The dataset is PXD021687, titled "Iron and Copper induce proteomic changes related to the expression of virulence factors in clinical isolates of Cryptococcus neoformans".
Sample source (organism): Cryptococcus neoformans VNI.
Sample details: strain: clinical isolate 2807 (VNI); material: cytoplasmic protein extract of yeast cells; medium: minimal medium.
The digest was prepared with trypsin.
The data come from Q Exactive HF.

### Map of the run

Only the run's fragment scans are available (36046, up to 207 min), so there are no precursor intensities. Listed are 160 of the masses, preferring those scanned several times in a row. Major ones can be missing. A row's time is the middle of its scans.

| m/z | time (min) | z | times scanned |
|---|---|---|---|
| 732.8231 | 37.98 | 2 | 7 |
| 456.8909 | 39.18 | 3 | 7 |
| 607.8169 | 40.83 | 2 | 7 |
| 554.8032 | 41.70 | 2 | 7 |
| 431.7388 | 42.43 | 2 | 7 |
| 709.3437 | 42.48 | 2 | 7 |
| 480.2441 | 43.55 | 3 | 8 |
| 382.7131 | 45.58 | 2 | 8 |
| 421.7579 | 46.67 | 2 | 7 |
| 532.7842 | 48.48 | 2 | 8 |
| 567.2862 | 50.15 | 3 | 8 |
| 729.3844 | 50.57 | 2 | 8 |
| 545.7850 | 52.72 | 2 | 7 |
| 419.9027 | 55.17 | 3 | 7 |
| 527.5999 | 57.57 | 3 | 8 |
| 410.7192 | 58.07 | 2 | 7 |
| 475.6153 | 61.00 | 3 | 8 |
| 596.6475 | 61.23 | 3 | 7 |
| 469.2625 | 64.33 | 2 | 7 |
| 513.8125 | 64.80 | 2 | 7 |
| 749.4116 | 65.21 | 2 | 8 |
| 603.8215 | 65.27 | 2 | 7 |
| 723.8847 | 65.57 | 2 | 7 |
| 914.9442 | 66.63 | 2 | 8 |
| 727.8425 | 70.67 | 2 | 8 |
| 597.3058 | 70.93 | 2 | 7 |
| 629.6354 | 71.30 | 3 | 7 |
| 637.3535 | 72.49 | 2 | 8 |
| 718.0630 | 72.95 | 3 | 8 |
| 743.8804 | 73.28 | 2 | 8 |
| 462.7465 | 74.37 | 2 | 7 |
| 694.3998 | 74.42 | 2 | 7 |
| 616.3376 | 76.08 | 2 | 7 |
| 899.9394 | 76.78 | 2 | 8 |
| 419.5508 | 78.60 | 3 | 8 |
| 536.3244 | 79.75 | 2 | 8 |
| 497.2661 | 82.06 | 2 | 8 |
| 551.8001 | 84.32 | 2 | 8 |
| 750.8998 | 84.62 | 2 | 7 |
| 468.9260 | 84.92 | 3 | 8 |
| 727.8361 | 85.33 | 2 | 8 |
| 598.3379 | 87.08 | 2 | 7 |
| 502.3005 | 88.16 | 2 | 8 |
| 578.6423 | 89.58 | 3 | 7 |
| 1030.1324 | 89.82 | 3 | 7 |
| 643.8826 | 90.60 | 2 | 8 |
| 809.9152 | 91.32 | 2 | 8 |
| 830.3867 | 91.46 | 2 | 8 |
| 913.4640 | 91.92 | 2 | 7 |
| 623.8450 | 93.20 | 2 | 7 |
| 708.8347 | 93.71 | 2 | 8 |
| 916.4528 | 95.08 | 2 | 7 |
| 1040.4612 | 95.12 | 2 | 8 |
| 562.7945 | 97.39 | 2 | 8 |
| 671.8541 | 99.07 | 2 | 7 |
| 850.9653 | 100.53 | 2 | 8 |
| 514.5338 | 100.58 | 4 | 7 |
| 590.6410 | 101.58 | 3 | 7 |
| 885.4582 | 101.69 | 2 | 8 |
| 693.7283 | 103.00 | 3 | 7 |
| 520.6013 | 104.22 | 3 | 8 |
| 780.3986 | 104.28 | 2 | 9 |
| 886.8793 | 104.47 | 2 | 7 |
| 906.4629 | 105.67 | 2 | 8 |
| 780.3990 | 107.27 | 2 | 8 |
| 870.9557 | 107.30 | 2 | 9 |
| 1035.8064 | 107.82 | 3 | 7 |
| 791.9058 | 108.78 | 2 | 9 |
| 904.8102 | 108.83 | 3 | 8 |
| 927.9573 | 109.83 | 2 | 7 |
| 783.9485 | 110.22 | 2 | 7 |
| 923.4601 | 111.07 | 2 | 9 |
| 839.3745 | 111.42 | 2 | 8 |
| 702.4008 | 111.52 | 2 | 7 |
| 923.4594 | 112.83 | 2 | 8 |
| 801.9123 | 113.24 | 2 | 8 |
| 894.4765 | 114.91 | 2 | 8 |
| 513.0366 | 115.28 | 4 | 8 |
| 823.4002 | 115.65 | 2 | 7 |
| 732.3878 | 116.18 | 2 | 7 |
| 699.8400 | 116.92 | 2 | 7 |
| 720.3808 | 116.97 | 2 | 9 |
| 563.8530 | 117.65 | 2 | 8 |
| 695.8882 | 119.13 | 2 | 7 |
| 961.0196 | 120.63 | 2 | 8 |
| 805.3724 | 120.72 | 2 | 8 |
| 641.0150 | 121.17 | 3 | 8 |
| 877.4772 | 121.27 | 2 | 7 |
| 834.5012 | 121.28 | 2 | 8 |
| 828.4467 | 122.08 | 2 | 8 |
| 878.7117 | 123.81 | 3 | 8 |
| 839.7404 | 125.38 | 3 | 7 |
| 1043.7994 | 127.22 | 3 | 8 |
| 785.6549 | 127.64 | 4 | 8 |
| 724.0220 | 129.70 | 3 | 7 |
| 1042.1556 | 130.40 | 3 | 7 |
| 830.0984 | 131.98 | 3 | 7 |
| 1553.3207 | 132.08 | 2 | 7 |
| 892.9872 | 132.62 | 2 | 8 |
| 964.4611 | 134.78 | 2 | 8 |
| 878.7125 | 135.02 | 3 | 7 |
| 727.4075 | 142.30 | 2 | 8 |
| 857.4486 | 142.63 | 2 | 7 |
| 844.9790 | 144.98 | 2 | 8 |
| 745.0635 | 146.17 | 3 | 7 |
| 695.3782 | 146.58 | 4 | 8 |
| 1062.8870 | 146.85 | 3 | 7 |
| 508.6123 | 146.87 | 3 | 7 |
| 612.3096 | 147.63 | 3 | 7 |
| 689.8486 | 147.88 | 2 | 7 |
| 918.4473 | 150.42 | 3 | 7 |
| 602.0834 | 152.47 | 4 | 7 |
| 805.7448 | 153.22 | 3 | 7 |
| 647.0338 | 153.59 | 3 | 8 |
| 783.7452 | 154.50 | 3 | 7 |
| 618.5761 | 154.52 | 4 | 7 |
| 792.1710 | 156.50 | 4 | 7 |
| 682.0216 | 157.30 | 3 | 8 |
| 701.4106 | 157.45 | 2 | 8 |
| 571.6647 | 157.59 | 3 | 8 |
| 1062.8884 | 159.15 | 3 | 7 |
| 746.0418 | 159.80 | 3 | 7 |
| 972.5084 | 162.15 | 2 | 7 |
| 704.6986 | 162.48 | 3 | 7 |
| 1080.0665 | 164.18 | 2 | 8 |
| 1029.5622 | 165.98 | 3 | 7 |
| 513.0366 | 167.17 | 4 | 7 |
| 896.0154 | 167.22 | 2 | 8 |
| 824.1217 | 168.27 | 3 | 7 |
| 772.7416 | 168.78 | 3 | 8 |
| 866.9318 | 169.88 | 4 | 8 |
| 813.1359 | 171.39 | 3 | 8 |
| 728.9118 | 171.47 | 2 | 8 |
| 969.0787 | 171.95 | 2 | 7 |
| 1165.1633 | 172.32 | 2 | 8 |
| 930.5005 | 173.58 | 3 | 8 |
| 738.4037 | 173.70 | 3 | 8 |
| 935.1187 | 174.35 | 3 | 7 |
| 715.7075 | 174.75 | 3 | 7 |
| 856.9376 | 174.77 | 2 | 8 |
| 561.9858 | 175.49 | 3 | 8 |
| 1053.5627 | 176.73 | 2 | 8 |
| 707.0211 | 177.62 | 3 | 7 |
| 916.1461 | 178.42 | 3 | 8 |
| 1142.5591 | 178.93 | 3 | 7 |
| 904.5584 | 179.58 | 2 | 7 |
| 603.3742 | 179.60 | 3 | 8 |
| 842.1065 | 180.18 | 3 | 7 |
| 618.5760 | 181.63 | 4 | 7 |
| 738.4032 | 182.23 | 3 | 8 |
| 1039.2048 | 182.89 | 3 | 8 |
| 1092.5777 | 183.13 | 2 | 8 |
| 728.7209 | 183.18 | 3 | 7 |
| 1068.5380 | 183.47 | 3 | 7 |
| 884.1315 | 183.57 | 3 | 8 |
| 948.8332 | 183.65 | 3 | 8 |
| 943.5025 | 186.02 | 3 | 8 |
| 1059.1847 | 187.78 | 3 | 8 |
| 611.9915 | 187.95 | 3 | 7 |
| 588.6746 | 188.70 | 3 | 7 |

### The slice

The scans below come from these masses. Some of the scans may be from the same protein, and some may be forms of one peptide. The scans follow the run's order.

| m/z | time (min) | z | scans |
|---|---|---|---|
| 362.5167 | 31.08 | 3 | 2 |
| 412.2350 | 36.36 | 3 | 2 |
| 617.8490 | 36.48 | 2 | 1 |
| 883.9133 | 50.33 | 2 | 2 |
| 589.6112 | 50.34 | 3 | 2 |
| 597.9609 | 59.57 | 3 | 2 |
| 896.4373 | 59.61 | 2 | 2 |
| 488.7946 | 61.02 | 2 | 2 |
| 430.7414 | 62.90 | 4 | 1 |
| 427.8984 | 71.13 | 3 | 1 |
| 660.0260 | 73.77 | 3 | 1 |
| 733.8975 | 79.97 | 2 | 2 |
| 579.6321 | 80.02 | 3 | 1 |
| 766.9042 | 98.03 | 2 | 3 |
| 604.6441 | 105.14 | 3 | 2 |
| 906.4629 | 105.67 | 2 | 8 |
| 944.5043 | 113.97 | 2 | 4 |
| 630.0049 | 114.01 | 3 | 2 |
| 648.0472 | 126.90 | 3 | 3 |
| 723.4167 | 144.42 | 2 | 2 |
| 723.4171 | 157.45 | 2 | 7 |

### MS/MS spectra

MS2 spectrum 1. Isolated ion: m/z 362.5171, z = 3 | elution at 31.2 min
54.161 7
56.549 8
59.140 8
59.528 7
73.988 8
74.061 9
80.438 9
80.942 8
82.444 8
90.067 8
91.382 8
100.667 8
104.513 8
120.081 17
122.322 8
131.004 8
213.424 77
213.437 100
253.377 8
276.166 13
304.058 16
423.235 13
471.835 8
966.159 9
Labelled peaks:
  74.061 immonium T
  120.081 immonium F
  276.166 y2
  423.235 y3
Sequences that fit:
- FREETFTR (prob. 90%)

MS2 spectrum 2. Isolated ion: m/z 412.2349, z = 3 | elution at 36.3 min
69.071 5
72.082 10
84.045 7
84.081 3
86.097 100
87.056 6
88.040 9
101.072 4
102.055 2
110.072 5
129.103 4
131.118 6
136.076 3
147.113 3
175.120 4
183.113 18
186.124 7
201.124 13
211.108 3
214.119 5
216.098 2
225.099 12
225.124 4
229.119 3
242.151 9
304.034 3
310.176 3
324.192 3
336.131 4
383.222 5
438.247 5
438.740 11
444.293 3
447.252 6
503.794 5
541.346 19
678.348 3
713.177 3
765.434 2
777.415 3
Labelled peaks:
  72.082 immonium V
  84.045 immonium E-H2O
  86.097 immonium L/I
  101.072 immonium Q
  102.055 a1
  110.072 immonium H
  175.120 y1
  201.124 a2
  211.108 b2-H2O
  216.098 int QS
  225.099 int SH
  229.119 b2
  242.151 int IQ
  324.192 b3-H2O
  383.222 y7^2
  438.247 y8-H2O^2
  438.740 y8-NH3^2
  444.293 y4
  447.252 y8^2
  503.794 y9^2
  541.346 y5
  765.434 y7
Sequences that fit:
- EVIQSHPGLVR (prob. 99%)

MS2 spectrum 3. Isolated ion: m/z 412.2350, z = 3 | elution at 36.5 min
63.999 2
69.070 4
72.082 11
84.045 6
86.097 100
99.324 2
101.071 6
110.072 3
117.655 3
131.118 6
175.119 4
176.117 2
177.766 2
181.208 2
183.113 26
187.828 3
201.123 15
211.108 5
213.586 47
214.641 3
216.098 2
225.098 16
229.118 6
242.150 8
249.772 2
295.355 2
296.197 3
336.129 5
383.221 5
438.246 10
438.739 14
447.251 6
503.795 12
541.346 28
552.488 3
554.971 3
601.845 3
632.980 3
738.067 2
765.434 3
Same precursor as scan 2 and at about the same time. Recurring here: scan 2's b2, y1, y5, y7, y7^2, y8^2 and y9^2.
Labelled peaks:
  72.082 immonium V
  84.045 immonium E-H2O
  86.097 immonium L/I
  101.071 immonium Q
  110.072 immonium H
  175.119 y1
  201.123 a2
  211.108 b2-H2O
  216.098 int QS
  225.098 int SH
  229.118 b2
  242.150 int IQ
  383.221 y7^2
  438.246 y8-H2O^2
  438.739 y8-NH3^2
  447.251 y8^2
  503.795 y9^2
  541.346 y5
  765.434 y7
Sequences that fit:
- EVIQSHPGLVR (prob. 99%)

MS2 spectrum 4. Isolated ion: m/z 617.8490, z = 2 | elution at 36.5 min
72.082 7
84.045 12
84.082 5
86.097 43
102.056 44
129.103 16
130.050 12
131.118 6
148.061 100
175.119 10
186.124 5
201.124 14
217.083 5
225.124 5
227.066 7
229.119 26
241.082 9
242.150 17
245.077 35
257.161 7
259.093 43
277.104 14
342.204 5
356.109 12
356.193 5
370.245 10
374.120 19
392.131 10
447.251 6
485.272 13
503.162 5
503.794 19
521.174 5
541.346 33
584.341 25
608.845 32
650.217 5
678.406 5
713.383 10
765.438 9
Same neutral mass as scan 3, in a different charge state and at about the same time. The peaks in common include that scan's b2, y1, y5, y7, y8^2 and y9^2.
Labelled peaks:
  72.082 immonium V
  84.045 immonium E-H2O
  86.097 immonium L/I
  102.056 a1
  175.119 y1
  201.124 a2
  229.119 b2
  242.150 int IQ
  257.161 y2-NH3
  342.204 b3
  370.245 y3-NH3
  447.251 y8^2
  503.794 y9^2
  541.346 y5
  608.845 parent-H2O^2
  678.406 y6
  765.438 y7
Sequences that fit:
- EVIQSHPGLVR (prob. 99%)
Further peaks fit a co-eluting peptide: AGKLDVEEDEE [z=2] - y1 148.061, y2 277.104, y3 392.131, b5 485.272, y4 521.174, b6 584.341, y5 650.217, b7 713.383

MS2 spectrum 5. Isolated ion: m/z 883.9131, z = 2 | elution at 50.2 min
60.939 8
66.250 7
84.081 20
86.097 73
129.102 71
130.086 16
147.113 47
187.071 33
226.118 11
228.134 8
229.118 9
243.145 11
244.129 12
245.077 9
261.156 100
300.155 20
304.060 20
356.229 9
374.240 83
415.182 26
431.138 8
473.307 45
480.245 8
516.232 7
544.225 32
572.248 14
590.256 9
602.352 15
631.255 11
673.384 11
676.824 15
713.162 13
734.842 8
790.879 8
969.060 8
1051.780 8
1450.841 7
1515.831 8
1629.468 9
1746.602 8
Labelled peaks:
  84.081 immonium K-NH3
  86.097 immonium L/I
  129.102 y1-H2O
  130.086 y1-NH3
  147.113 y1
  187.071 b2
  228.134 int LN
  229.118 int LD
  243.145 y2-H2O
  244.129 y2-NH3
  245.077 int DE
  261.156 y2
  300.155 b3
  356.229 y3-H2O
  374.240 y3
  415.182 b4
  473.307 y4
  516.232 a5
  544.225 b5
  602.352 y5
  631.255 b6
  673.384 y6
  676.824 y12^2
  790.879 y14^2
Sequences that fit:
- DALDESNPDHAEVLNK (prob. 99%)

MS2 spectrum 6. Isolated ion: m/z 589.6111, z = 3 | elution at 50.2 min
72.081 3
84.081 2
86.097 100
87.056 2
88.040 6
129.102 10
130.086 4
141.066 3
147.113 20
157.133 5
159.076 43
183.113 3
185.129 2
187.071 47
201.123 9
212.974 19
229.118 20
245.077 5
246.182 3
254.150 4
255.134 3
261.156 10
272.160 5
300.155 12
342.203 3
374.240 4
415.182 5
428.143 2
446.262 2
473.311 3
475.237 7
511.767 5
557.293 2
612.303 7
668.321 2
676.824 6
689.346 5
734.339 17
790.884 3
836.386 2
The same neutral mass as scan 5, at another charge and at about the same time. Shared peaks include that scan's b3, b4, y1, y2, y3, y4, y12^2 and y14^2.
Labelled peaks:
  72.081 immonium V
  84.081 immonium K-NH3
  86.097 immonium L/I
  87.056 immonium N
  88.040 a1
  129.102 y1-H2O
  130.086 y1-NH3
  147.113 y1
  157.133 int AL-CO
  159.076 a2
  185.129 int AL
  187.071 b2
  245.077 int DE
  261.156 y2
  272.160 a3
  300.155 b3
  374.240 y3
  415.182 b4
  473.311 y4
  511.767 y9^2
  612.303 y11^2
  676.824 y12^2
  734.339 y13^2
  790.884 y14^2
Sequences that fit:
- DALDESNPDHAEVLNK (prob. 99%)
Further peaks fit a co-eluting peptide: LDLM[Oxidation]DQEAVK [z=2] - b2 229.118, y2 246.182, b3 342.203, y4 446.262, y6 689.346, y7 836.386

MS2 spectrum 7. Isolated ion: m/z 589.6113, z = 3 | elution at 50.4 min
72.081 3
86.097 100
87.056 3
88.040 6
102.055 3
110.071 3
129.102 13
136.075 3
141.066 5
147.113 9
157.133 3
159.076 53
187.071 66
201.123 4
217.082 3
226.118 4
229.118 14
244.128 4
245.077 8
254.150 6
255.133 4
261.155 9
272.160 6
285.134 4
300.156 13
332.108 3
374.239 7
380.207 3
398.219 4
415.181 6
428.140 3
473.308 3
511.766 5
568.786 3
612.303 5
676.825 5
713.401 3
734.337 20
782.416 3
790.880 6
The same neutral mass as scan 5, in a different charge state and at about the same time. The peaks in common include that scan's b3, b4, y1, y2, y3, y4, y12^2 and y14^2.
Labelled peaks:
  72.081 immonium V
  86.097 immonium L/I
  87.056 immonium N
  88.040 a1
  102.055 immonium E
  110.071 immonium H
  129.102 y1-H2O
  147.113 y1
  159.076 a2
  187.071 b2
  201.123 int LD-CO
  217.082 int ES
  229.118 int LD
  244.128 y2-NH3
  245.077 int DE
  261.155 y2
  272.160 a3
  300.156 b3
  332.108 int DES
  374.239 y3
  415.181 b4
  473.308 y4
  511.766 y9^2
  568.786 y10^2
  612.303 y11^2
  676.825 y12^2
  734.337 y13^2
  790.880 y14^2
Sequences that fit:
- DALDESNPDHAEVLNK (prob. 99%)

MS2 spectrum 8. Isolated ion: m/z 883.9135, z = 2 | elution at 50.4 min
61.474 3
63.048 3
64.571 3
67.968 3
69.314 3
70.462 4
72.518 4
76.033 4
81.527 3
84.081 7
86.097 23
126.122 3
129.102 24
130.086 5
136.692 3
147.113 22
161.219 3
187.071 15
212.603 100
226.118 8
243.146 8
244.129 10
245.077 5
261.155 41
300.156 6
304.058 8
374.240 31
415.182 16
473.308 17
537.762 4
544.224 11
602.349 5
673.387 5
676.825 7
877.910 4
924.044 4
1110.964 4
The same neutral mass as scan 7, in a different charge state and at about the same time. Recurring here: that scan's b2, b3, b4, y1, y2, y3, y4 and y12^2.
Labelled peaks:
  84.081 immonium K-NH3
  86.097 immonium L/I
  129.102 y1-H2O
  130.086 y1-NH3
  147.113 y1
  187.071 b2
  243.146 y2-H2O
  244.129 y2-NH3
  245.077 int DE
  261.155 y2
  300.156 b3
  374.240 y3
  415.182 b4
  473.308 y4
  544.224 b5
  602.349 y5
  673.387 y6
  676.825 y12^2
Sequences that fit:
- DALDESNPDHAEVLNK (prob. 99%)

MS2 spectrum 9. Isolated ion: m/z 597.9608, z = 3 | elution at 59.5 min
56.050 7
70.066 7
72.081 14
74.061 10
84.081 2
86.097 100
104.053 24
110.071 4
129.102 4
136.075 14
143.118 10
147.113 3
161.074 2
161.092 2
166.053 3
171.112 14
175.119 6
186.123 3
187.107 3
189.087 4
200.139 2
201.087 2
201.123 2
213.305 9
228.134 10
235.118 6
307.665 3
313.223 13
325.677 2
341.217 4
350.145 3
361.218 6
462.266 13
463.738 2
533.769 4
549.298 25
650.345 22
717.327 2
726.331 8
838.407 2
Labelled peaks:
  70.066 immonium P
  72.081 immonium V
  74.061 immonium T
  86.097 immonium L/I
  104.053 immonium M
  110.071 immonium H
  136.075 immonium Y
  143.118 a2
  161.092 int TS-CO
  171.112 b2
  175.119 y1
  187.107 int SV
  189.087 int TS
  200.139 a3
  228.134 b3
  235.118 int PH
  313.223 a4
  325.677 y6^2
  341.217 b4
  350.145 int PHD
  361.218 y3
  462.266 y4
  549.298 y5
  650.345 y6
  717.327 y13-H2O^2
  726.331 y13^2
  838.407 y8
Sequences that fit:
- LGGIPHDTYGMTSTSVR (prob. 99%)

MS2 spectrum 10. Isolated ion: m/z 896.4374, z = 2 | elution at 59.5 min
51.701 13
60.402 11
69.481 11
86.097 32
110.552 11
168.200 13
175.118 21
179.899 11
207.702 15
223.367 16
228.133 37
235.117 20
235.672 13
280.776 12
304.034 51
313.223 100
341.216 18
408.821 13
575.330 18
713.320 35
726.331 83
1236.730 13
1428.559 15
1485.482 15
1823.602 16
The same neutral mass as scan 9, at another charge and at about the same time. Recurring here: scan 9's b3, b4, y1 and y13^2.
Labelled peaks:
  86.097 immonium L/I
  175.118 y1
  228.133 b3
  313.223 a4
  341.216 b4
  575.330 b6
  726.331 y13^2
Sequences that fit:
- LGGIPHDTYGMTSTSVR (prob. 90%)

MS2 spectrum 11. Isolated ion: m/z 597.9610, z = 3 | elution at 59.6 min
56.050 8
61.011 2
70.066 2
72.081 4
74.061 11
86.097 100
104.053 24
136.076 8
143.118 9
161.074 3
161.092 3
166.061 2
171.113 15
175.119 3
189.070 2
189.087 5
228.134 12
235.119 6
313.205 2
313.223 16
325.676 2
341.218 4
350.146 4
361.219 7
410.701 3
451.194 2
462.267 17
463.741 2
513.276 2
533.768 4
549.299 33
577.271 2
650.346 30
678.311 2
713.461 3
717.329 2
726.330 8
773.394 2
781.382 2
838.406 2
The same precursor as scan 9 and at about the same time. Recurring here: that scan's y1, y3, y4, y5, y6, y6^2, y8 and y13^2.
Labelled peaks:
  70.066 immonium P
  72.081 immonium V
  74.061 immonium T
  86.097 immonium L/I
  104.053 immonium M
  136.076 immonium Y
  143.118 a2
  161.074 int GM-CO
  161.092 int TS-CO
  171.113 b2
  175.119 y1
  189.070 int GM
  189.087 int TS
  228.134 b3
  235.119 int PH
  313.223 a4
  325.676 y6^2
  341.218 b4
  350.146 int PHD
  361.219 y3
  410.701 y8-H2O^2
  451.194 int PHDT
  462.267 y4
  549.299 y5
  650.346 y6
  717.329 y13-H2O^2
  726.330 y13^2
  773.394 b8-H2O
  781.382 y7
  838.406 y8
Sequences that fit:
- LGGIPHDTYGMTSTSVR (prob. 99%)

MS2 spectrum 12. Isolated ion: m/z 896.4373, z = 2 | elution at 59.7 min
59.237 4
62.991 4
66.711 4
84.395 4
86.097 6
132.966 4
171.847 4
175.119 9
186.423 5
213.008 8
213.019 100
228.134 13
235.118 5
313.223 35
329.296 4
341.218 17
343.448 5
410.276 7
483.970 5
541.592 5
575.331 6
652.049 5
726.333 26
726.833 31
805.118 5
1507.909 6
Same precursor as scan 10 and at about the same time. Shared peaks include scan 10's b3, b4, b6, y1 and y13^2.
Labelled peaks:
  86.097 immonium L/I
  175.119 y1
  228.134 b3
  313.223 a4
  341.218 b4
  575.331 b6
  726.333 y13^2
  726.833 y13^2+i
Sequences that fit:
- LGGIPHDTYGMTSTSVR (prob. 90%)

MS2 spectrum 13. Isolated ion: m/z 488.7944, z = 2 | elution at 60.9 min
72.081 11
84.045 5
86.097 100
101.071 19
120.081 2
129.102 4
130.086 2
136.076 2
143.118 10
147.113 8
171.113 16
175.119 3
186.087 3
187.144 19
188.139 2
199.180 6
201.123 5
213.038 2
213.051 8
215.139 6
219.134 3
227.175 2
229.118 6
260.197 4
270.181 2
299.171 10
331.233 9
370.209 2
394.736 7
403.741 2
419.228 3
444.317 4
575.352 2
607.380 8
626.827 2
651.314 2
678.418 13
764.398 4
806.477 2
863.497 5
Labelled peaks:
  84.045 immonium Q-NH3
  86.097 immonium L/I
  101.071 immonium Q
  129.102 y1-H2O
  130.086 y1-NH3
  136.076 immonium Y
  143.118 a2
  147.113 y1
  171.113 b2
  186.087 int GQ
  260.197 y2
  299.171 b3
  331.233 y3
  370.209 b4
  403.741 y7^2
  419.228 int AYIA
  444.317 y4
  607.380 y5
  678.418 y6
  806.477 y7
  863.497 y8
Sequences that fit:
- LGQAYIALK (prob. 99%)

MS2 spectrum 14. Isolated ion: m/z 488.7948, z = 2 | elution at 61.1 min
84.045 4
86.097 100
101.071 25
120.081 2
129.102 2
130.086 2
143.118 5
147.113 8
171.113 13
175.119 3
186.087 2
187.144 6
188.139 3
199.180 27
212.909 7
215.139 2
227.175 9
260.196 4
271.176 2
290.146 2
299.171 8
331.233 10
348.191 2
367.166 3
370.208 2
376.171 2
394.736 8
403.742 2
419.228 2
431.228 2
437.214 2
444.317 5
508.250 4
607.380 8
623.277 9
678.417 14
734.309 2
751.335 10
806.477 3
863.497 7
The same precursor as scan 13 and at about the same time. The peaks in common include scan 13's y2, y3, y4, y5, y6, y7, y7^2 and y8.
Labelled peaks:
  84.045 immonium Q-NH3
  86.097 immonium L/I
  101.071 immonium Q
  129.102 y1-H2O
  130.086 y1-NH3
  143.118 a2
  147.113 y1
  171.113 b2
  186.087 int GQ
  260.196 y2
  271.176 a3
  299.171 b3
  331.233 y3
  348.191 int AYI
  370.208 b4
  403.742 y7^2
  419.228 int AYIA
  444.317 y4
  607.380 y5
  678.417 y6
  806.477 y7
  863.497 y8
Sequences that fit:
- LGQAYIALK (prob. 99%)
Further peaks fit a co-eluting peptide: LLQDAFDR [z=2] - y1 175.119, b2 227.175, y2 290.146, y3 437.214, y4 508.250, y5 623.277, y6 751.335

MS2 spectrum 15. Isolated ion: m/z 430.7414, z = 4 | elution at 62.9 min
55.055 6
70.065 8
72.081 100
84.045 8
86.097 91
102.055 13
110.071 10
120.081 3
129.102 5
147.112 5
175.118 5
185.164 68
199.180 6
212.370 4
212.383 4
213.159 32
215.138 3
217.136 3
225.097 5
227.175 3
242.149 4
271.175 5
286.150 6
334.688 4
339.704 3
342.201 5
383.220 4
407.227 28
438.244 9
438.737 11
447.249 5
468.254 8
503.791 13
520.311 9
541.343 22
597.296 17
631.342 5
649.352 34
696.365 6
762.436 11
Against scan 4, the neutral mass is about 485.25 Da heavier. Recurring here: scan 4's y1, y5, y8^2 and y9^2.
Labelled peaks:
  70.065 immonium P
  72.081 immonium V
  84.045 immonium E-H2O
  86.097 immonium L/I
  102.055 a1
  110.071 immonium H
  175.118 y1
  185.164 int VI-CO
  213.159 int VI
  225.097 int SH
  242.149 int IQ
  271.175 y5^2
  286.150 int RE
  339.704 y6^2
  342.201 int EVI
  383.220 y7^2
  438.244 y8-H2O^2
  438.737 y8-NH3^2
  447.249 y8^2
  468.254 b4-H2O
  503.791 y9^2
  541.343 y5
  597.296 b5-H2O
  696.365 b6-H2O
Sequences that fit:
- ESIREVIQSHPGLVR (prob. 90%)

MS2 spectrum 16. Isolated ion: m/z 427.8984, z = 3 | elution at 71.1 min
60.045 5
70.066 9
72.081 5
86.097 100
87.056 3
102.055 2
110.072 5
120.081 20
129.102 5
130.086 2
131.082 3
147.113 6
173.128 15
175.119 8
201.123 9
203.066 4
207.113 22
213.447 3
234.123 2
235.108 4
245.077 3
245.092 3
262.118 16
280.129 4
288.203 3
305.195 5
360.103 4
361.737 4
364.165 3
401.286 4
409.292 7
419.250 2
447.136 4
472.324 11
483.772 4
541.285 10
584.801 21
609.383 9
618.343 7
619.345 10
Labelled peaks:
  60.045 immonium S
  86.097 immonium L/I
  102.055 immonium E
  110.072 immonium H
  173.128 a2
  175.119 y1
  201.123 b2
  203.066 int SD
  245.077 int DE
  288.203 y2
  305.195 y5^2
  360.103 int DED
  361.737 y6^2
  401.286 y3
  419.250 y7^2
  447.136 int SDED
  472.324 y4
  483.772 y8^2
  541.285 y9^2
  584.801 y10^2
  609.383 y5
Sequences that fit:
- LSDEDLHALIR (prob. 99%)

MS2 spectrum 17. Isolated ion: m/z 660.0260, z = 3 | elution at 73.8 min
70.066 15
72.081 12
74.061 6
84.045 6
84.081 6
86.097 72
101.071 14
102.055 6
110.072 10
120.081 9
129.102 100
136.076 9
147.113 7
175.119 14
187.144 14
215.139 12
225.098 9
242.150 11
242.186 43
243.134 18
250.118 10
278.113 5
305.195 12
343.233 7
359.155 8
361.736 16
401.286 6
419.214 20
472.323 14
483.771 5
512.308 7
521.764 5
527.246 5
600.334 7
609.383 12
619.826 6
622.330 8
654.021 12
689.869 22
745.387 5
Against scan 16, this peptide measures about 696.38 Da heavier. Recurring here: scan 16's y1, y3, y4, y5, y5^2, y6^2 and y8^2.
Labelled peaks:
  70.066 immonium P
  74.061 immonium T
  84.045 immonium E-H2O
  84.081 immonium K-NH3
  86.097 immonium L/I
  101.071 immonium Q
  102.055 immonium E
  110.072 immonium H
  175.119 y1
  242.186 b2
  305.195 y5^2
  343.233 b3
  359.155 int TEQ
  361.736 y6^2
  401.286 y3
  472.323 y4
  483.771 y8^2
  600.334 b5
  609.383 y5
  622.330 y16^3
  654.021 parent-H2O^3
  689.869 y12^2
  745.387 y13-NH3^2
Sequences that fit:
- LKTEQPLSDEDLHALIR (prob. 99%)

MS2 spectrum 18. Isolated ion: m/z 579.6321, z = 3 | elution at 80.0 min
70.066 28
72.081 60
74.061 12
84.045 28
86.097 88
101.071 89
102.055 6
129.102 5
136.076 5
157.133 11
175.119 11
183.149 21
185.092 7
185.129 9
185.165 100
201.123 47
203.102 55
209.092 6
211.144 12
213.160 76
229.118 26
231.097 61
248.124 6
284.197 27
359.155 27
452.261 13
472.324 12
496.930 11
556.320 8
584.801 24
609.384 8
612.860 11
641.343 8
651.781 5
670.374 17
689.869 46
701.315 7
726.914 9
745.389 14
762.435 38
Relative to scan 17, this peptide measures about 241.18 Da lighter. The peaks in common include that scan's y1, y4, y5 and y12^2. Shifted by that mass: scan 17's b5 to 359.155 (b3 here).
Labelled peaks:
  70.066 immonium P
  74.061 a1
  84.045 immonium E-H2O
  86.097 immonium L/I
  101.071 immonium Q
  102.055 immonium E
  175.119 y1
  203.102 a2
  231.097 b2
  359.155 b3
  472.324 y4
  584.801 y10^2
  609.384 y5
  641.343 y11^2
  689.869 y12^2
  745.389 y13-NH3^2
Sequences that fit:
- TEQPLSDEDLHALIR (prob. 99%)

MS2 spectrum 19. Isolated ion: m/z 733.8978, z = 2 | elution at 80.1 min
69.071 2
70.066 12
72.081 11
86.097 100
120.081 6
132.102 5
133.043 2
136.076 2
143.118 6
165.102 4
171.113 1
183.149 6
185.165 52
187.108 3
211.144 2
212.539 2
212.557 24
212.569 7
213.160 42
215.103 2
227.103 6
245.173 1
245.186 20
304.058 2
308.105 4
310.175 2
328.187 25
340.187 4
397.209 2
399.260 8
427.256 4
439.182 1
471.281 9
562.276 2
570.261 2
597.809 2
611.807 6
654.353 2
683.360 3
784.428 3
Labelled peaks:
  70.066 immonium P
  72.081 immonium V
  86.097 immonium L/I
  132.102 y1
  185.165 a2
  187.108 int VS
  213.160 b2
  215.103 int VD
  227.103 int PE
  245.186 y2
  310.175 b3-H2O
  328.187 b3
  340.187 int PEI
  399.260 a4
  427.256 b4
  439.182 int PDPE
  471.281 y4
  611.807 b11^2
  683.360 y6
  784.428 b7
Sequences that fit:
- IVDVSNRPDPEIL (prob. 99%)

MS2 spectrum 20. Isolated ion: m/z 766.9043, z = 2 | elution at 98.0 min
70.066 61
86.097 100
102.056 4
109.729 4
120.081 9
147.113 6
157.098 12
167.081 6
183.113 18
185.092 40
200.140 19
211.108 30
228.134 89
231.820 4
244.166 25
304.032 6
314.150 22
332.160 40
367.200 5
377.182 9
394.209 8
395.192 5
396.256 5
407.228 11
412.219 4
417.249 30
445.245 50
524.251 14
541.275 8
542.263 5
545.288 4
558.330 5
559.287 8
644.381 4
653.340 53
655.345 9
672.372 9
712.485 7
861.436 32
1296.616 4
Labelled peaks:
  70.066 immonium P
  86.097 immonium L/I
  102.056 immonium E
  120.081 immonium F
  147.113 y1
  157.098 int PS-CO
  167.081 int PS-H2O
  185.092 int PS
  200.140 a2
  211.108 b2-NH3
  228.134 b2
  244.166 y2
  314.150 int PSF-H2O
  332.160 int PSF
  394.209 b4-H2O
  395.192 b4-NH3
  407.228 y3
  412.219 b4
  445.245 int PSFL
  541.275 b5-H2O
  542.263 b5-NH3
  559.287 b5
  644.381 a6
  653.340 y11^2
  655.345 b6-NH3
  672.372 b6
  861.436 y7
Sequences that fit:
- LNPSFLPEVEYPK (prob. 99%)

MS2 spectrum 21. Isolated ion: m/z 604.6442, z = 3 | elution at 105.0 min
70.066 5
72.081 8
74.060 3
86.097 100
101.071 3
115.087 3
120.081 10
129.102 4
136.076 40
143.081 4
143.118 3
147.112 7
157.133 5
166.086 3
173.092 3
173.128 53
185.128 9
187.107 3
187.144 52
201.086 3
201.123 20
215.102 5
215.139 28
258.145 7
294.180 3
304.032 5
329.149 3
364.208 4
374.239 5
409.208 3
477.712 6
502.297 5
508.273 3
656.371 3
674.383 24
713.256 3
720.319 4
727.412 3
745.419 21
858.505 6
Labelled peaks:
  74.060 y1^2
  86.097 immonium L/I
  101.071 immonium Q
  115.087 int AA-CO
  120.081 immonium F
  129.102 y1-H2O
  136.076 immonium Y
  143.081 int AA
  147.112 y1
  157.133 int AL-CO
  173.092 int AT
  185.128 int AL
  187.144 a2
  215.139 b2
  364.208 y7-H2O^2
  374.239 y3
  502.297 y4
  656.371 y6-H2O
  674.383 y6
  720.319 b6
  727.412 y7-H2O
  745.419 y7
  858.505 y8
Sequences that fit:
- TLFDENYALAATQNLK (prob. 99%)

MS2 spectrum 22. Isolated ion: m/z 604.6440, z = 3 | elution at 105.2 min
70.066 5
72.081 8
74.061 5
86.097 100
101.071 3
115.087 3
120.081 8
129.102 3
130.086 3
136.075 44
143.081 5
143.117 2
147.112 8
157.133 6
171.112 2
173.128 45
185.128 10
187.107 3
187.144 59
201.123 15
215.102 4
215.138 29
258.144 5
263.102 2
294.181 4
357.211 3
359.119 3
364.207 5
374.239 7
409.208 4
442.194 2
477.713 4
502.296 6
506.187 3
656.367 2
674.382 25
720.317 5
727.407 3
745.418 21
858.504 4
Same precursor as scan 21 and at about the same time. Recurring here: that scan's b6, y1, y1^2, y3, y4, y6, y7 and y8.
Labelled peaks:
  74.061 y1^2
  86.097 immonium L/I
  101.071 immonium Q
  115.087 int AA-CO
  120.081 immonium F
  129.102 y1-H2O
  130.086 y1-NH3
  136.075 immonium Y
  143.081 int AA
  147.112 y1
  157.133 int AL-CO
  185.128 int AL
  187.144 a2
  215.138 b2
  263.102 int FD
  357.211 y3-NH3
  359.119 int DEN
  364.207 y7-H2O^2
  374.239 y3
  502.296 y4
  506.187 int FDEN
  656.367 y6-H2O
  674.382 y6
  720.317 b6
  727.407 y7-H2O
  745.418 y7
  858.504 y8
Sequences that fit:
- TLFDENYALAATQNLK (prob. 99%)

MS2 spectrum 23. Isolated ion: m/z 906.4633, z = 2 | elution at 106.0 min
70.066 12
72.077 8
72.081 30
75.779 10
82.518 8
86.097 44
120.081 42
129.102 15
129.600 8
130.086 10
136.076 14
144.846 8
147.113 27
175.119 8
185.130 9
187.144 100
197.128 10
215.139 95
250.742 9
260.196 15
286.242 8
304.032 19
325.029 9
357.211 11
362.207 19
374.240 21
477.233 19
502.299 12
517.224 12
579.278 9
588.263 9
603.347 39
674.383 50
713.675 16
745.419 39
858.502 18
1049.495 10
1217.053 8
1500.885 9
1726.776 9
Same neutral mass as scan 21, in a different charge state. The peaks in common include scan 21's b2, y1, y3, y4, y6, y7 and y8.
Labelled peaks:
  86.097 immonium L/I
  120.081 immonium F
  129.102 y1-H2O
  130.086 y1-NH3
  136.076 immonium Y
  147.113 y1
  185.130 int AL
  187.144 a2
  197.128 b2-H2O
  215.139 b2
  260.196 y2
  357.211 y3-NH3
  362.207 b3
  374.240 y3
  477.233 b4
  502.299 y4
  588.263 b5-H2O
  603.347 y5
  674.383 y6
  745.419 y7
  858.502 y8
  1049.495 b9-H2O
Sequences that fit:
- TLFDENYALAATQNLK (prob. 99%)

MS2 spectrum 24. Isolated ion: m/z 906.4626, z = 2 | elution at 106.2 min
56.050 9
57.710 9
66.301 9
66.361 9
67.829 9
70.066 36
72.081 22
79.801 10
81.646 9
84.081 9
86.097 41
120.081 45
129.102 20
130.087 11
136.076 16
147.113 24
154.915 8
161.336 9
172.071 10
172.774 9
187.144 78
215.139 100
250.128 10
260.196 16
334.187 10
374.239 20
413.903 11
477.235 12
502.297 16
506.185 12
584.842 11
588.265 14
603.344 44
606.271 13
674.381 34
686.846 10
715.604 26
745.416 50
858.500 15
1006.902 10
The same neutral mass as scan 21, at another charge. Recurring here: that scan's b2, y1, y3, y4, y6, y7 and y8.
Labelled peaks:
  84.081 immonium K-NH3
  86.097 immonium L/I
  120.081 immonium F
  129.102 y1-H2O
  130.087 y1-NH3
  136.076 immonium Y
  147.113 y1
  187.144 a2
  215.139 b2
  260.196 y2
  374.239 y3
  477.235 b4
  502.297 y4
  506.185 int FDEN
  588.265 b5-H2O
  603.344 y5
  606.271 b5
  674.381 y6
  745.416 y7
  858.500 y8
Sequences that fit:
- TLFDENYALAATQNLK (prob. 99%)

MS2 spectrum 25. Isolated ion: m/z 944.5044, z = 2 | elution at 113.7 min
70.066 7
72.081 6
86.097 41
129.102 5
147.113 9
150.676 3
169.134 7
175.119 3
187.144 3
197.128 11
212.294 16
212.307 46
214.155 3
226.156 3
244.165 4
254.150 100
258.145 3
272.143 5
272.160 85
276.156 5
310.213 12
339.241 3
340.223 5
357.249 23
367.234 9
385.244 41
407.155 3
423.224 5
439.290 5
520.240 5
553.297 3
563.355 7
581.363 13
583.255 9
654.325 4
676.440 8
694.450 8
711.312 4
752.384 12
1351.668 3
Labelled peaks:
  70.066 immonium P
  72.081 immonium V
  86.097 immonium L/I
  129.102 y1-H2O
  147.113 y1
  169.134 int PV-CO
  197.128 int PV
  244.165 a3
  254.150 b3-H2O
  258.145 y2-H2O
  272.160 b3
  276.156 y2
  310.213 int LPV
  357.249 a4
  367.234 b4-H2O
  385.244 b4
  423.224 y3
  563.355 b6-H2O
  581.363 b6
  583.255 y4
  654.325 y11^2
  676.440 b7-H2O
  694.450 b7
  711.312 y5
  752.384 y13^2
Sequences that fit:
- GTILPVLGANIQQC[Carbamidomethyl]FEK (prob. 99%)

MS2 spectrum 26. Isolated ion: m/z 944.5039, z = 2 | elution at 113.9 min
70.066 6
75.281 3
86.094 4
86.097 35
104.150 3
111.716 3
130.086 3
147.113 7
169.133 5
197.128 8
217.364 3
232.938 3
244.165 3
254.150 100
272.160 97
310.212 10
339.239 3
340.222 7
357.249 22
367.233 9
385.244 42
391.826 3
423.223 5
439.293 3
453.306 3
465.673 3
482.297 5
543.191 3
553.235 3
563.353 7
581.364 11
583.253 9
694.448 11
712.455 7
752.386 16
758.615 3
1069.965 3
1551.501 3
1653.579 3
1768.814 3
The same precursor as scan 25 and at about the same time. Recurring here: scan 25's b3, b4, b6, b7, y1, y3, y4 and y13^2.
Labelled peaks:
  70.066 immonium P
  86.097 immonium L/I
  130.086 y1-NH3
  147.113 y1
  169.133 int PV-CO
  197.128 int PV
  244.165 a3
  254.150 b3-H2O
  272.160 b3
  310.212 int LPV
  357.249 a4
  367.233 b4-H2O
  385.244 b4
  423.223 y3
  482.297 b5
  563.353 b6-H2O
  581.364 b6
  583.253 y4
  694.448 b7
  752.386 y13^2
Sequences that fit:
- GTILPVLGANIQQC[Carbamidomethyl]FEK (prob. 99%)

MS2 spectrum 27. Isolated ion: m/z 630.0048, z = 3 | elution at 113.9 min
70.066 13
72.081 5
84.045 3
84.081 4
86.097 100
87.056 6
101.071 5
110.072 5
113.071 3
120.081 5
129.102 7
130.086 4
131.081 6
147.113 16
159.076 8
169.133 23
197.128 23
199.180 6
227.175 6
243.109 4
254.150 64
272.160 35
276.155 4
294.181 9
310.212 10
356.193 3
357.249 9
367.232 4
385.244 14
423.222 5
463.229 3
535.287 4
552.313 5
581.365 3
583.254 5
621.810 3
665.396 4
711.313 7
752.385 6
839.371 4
The same neutral mass as scan 26, at another charge and at about the same time. Recurring here: that scan's b3, b4, b6, y1, y3, y4 and y13^2.
Labelled peaks:
  70.066 immonium P
  72.081 immonium V
  84.045 immonium E-H2O
  84.081 immonium K-NH3
  86.097 immonium L/I
  87.056 immonium N
  101.071 immonium Q
  120.081 immonium F
  129.102 y1-H2O
  130.086 y1-NH3
  131.081 a2
  147.113 y1
  159.076 b2
  169.133 int PV-CO
  197.128 int PV
  199.180 int IL-CO
  227.175 int IL
  243.109 int GAN
  254.150 b3-H2O
  272.160 b3
  276.155 y2
  310.212 int LPV
  356.193 int NIQ
  357.249 a4
  367.232 b4-H2O
  385.244 b4
  423.222 y3
  552.313 int PVLGAN
  581.365 b6
  583.254 y4
  711.313 y5
  752.385 y13^2
  839.371 y6
Sequences that fit:
- GTILPVLGANIQQC[Carbamidomethyl]FEK (prob. 99%)

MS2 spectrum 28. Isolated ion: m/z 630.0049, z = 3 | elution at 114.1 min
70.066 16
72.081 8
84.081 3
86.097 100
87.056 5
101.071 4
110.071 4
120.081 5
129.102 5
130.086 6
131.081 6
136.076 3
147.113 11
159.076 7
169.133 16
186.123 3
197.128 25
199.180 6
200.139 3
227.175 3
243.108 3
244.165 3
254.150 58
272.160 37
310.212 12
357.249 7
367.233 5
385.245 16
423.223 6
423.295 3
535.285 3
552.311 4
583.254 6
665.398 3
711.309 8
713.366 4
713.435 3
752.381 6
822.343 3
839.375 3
The same precursor as scan 27 and at about the same time. Recurring here: that scan's b3, b4, y1, y3, y4, y5, y6 and y13^2.
Labelled peaks:
  70.066 immonium P
  72.081 immonium V
  84.081 immonium K-NH3
  86.097 immonium L/I
  87.056 immonium N
  101.071 immonium Q
  120.081 immonium F
  129.102 y1-H2O
  130.086 y1-NH3
  131.081 a2
  147.113 y1
  159.076 b2
  169.133 int PV-CO
  197.128 int PV
  199.180 int IL-CO
  227.175 int IL
  243.108 int GAN
  244.165 a3
  254.150 b3-H2O
  272.160 b3
  310.212 int LPV
  357.249 a4
  367.233 b4-H2O
  385.245 b4
  423.223 y3
  423.295 int ILPV
  552.311 int PVLGAN
  583.254 y4
  711.309 y5
  752.381 y13^2
  822.343 y6-NH3
  839.375 y6
Sequences that fit:
- GTILPVLGANIQQC[Carbamidomethyl]FEK (prob. 99%)

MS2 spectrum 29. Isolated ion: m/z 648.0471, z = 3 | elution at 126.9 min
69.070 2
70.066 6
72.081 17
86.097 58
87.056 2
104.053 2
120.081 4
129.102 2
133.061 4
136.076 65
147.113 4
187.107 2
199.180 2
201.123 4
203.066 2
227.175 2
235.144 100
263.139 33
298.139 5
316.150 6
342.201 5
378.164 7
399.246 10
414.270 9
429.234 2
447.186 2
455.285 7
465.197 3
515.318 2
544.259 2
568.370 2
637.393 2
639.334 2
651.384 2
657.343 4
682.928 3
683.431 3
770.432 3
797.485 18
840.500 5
Labelled peaks:
  70.066 immonium P
  72.081 immonium V
  86.097 immonium L/I
  129.102 y1-H2O
  136.076 immonium Y
  147.113 y1
  199.180 int II-CO
  201.123 int SI
  203.066 int DS
  227.175 int II
  235.144 a2
  263.139 b2
  298.139 int DSI-H2O
  316.150 int DSI
  342.201 int IID
  378.164 b3
  399.246 y8^2
  414.270 y4
  429.234 int DSII
  447.186 b4-H2O
  455.285 int IIDL
  465.197 b4
  515.318 y5
  682.928 y13^2
  683.431 y13^2+i
  797.485 y8
  840.500 y16^2
Sequences that fit:
- YVDSIIDLLIPGKTPGIK (prob. 90%)

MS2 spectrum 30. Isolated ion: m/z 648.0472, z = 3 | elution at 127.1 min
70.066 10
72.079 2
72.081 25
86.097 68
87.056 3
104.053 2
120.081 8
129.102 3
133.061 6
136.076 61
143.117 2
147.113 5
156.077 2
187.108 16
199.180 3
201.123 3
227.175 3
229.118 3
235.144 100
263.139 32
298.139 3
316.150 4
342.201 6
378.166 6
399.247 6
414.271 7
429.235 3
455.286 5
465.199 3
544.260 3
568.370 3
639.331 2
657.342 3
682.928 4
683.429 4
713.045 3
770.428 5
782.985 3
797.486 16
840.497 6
Same precursor as scan 29 and at about the same time. Recurring here: scan 29's b3, b4, y1, y4, y8, y8^2, y13^2 and y16^2.
Labelled peaks:
  70.066 immonium P
  72.081 immonium V
  86.097 immonium L/I
  129.102 y1-H2O
  136.076 immonium Y
  147.113 y1
  199.180 int II-CO
  201.123 int SI
  227.175 int II
  229.118 int ID
  235.144 a2
  263.139 b2
  298.139 int DSI-H2O
  316.150 int DSI
  342.201 int IID
  378.166 b3
  399.247 y8^2
  414.271 y4
  429.235 int DSII
  455.286 int IIDL
  465.199 b4
  682.928 y13^2
  683.429 y13^2+i
  782.985 y15^2
  797.486 y8
  840.497 y16^2
Sequences that fit:
- YVDSIIDLLIPGKTPGIK (prob. 90%)

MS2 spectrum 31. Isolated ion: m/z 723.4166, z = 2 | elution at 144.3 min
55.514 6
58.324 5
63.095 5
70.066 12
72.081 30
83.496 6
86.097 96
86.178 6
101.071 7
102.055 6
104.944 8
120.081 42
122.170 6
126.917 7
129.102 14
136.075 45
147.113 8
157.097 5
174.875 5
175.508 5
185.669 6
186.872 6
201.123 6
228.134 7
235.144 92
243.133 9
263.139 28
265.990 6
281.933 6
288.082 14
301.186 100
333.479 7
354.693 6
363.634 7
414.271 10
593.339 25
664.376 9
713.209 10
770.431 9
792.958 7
Against scan 29, the neutral mass is about 496.30 Da lighter. The peaks in common include scan 29's b2 and y1. Moved by the same mass: that scan's y8 to 301.186 (y3 here).
Labelled peaks:
  70.066 immonium P
  72.081 immonium V
  86.097 immonium L/I
  129.102 y1-H2O
  136.075 immonium Y
  147.113 y1
  201.123 int SI
  235.144 a2
  263.139 b2
  301.186 y3
  414.271 y4
Sequences that fit:
- YVDSIIDLLIPGK (prob. 90%)

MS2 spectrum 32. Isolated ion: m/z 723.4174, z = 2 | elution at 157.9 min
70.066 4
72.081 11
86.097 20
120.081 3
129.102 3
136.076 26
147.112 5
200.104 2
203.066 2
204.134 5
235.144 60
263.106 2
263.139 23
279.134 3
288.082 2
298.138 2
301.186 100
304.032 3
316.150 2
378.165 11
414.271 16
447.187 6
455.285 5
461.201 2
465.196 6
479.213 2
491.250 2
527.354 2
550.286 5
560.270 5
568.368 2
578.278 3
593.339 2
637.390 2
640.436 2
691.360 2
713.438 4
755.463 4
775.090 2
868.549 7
Same precursor as scan 31, but 14 min later. The peaks in common include that scan's b2, y1, y3 and y4.
Labelled peaks:
  70.066 immonium P
  72.081 immonium V
  86.097 immonium L/I
  129.102 y1-H2O
  136.076 immonium Y
  147.112 y1
  203.066 int DS
  204.134 y2
  235.144 a2
  263.139 b2
  298.138 int DSI-H2O
  301.186 y3
  316.150 int DSI
  378.165 b3
  414.271 y4
  447.187 b4-H2O
  455.285 int IIDL
  465.196 b4
  527.354 y5
  550.286 a5
  560.270 b5-H2O
  578.278 b5
  640.436 y6
  691.360 b6
  755.463 y7
  868.549 y8
Sequences that fit:
- YVDSIIDLLIPGK (prob. 99%)

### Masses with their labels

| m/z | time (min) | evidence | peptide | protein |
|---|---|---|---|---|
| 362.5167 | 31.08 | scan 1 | FREETFTR | NAD-specific glutamate dehydrogenase (J9VU39) |
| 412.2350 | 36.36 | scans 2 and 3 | EVIQSHPGLVR | NAD-specific glutamate dehydrogenase (J9VU39) |
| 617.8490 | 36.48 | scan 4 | EVIQSHPGLVR | NAD-specific glutamate dehydrogenase (J9VU39) |
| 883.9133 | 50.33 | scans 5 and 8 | DALDESNPDHAEVLNK | NAD-specific glutamate dehydrogenase (J9VU39) |
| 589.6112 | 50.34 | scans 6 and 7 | DALDESNPDHAEVLNK | NAD-specific glutamate dehydrogenase (J9VU39) |
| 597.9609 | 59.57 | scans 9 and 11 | LGGIPHDTYGMTSTSVR | NAD-specific glutamate dehydrogenase (J9VU39) |
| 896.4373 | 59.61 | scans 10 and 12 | LGGIPHDTYGMTSTSVR | NAD-specific glutamate dehydrogenase (J9VU39) |
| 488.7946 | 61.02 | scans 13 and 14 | LGQAYIALK | NAD-specific glutamate dehydrogenase (J9VU39) |
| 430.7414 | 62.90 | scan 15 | ESIREVIQSHPGLVR | NAD-specific glutamate dehydrogenase (J9VU39) |
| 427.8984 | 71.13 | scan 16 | LSDEDLHALIR | NAD-specific glutamate dehydrogenase (J9VU39) |
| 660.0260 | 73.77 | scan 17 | LKTEQPLSDEDLHALIR | NAD-specific glutamate dehydrogenase (J9VU39) |
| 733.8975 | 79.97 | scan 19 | IVDVSNRPDPEIL | NAD-specific glutamate dehydrogenase (J9VU39) |
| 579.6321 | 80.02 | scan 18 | TEQPLSDEDLHALIR | NAD-specific glutamate dehydrogenase (J9VU39) |
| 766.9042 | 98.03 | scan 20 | LNPSFLPEVEYPK | NAD-specific glutamate dehydrogenase (J9VU39) |
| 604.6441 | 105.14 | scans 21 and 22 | TLFDENYALAATQNLK | NAD-specific glutamate dehydrogenase (J9VU39) |
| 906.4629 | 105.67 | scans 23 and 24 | TLFDENYALAATQNLK | NAD-specific glutamate dehydrogenase (J9VU39) |
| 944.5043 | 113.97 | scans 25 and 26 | GTILPVLGANIQQC[Carbamidomethyl]FEK | NAD-specific glutamate dehydrogenase (J9VU39) |
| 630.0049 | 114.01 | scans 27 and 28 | GTILPVLGANIQQC[Carbamidomethyl]FEK | NAD-specific glutamate dehydrogenase (J9VU39) |
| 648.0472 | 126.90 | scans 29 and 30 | YVDSIIDLLIPGKTPGIK | NAD-specific glutamate dehydrogenase (J9VU39) |
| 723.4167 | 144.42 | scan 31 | YVDSIIDLLIPGK | NAD-specific glutamate dehydrogenase (J9VU39) |
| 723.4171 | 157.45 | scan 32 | YVDSIIDLLIPGK | NAD-specific glutamate dehydrogenase (J9VU39) |

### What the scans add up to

- Scans 1, 2, 3, 4, 5, 6, 7, 8, 9, 10, 11, 12, 13, 14, 15, 16, 17, 18, 19, 20, 21, 22, 23, 24, 25, 26, 27, 28, 29, 30, 31 and 32: 15 peptides of NAD-specific glutamate dehydrogenase (CNAG_00879, J9VU39). These scans cover residues 387-411, 416-438, 467-483, 522-534, 579-594, 605-639, 642-654 and 693-709 of its 1056 residues.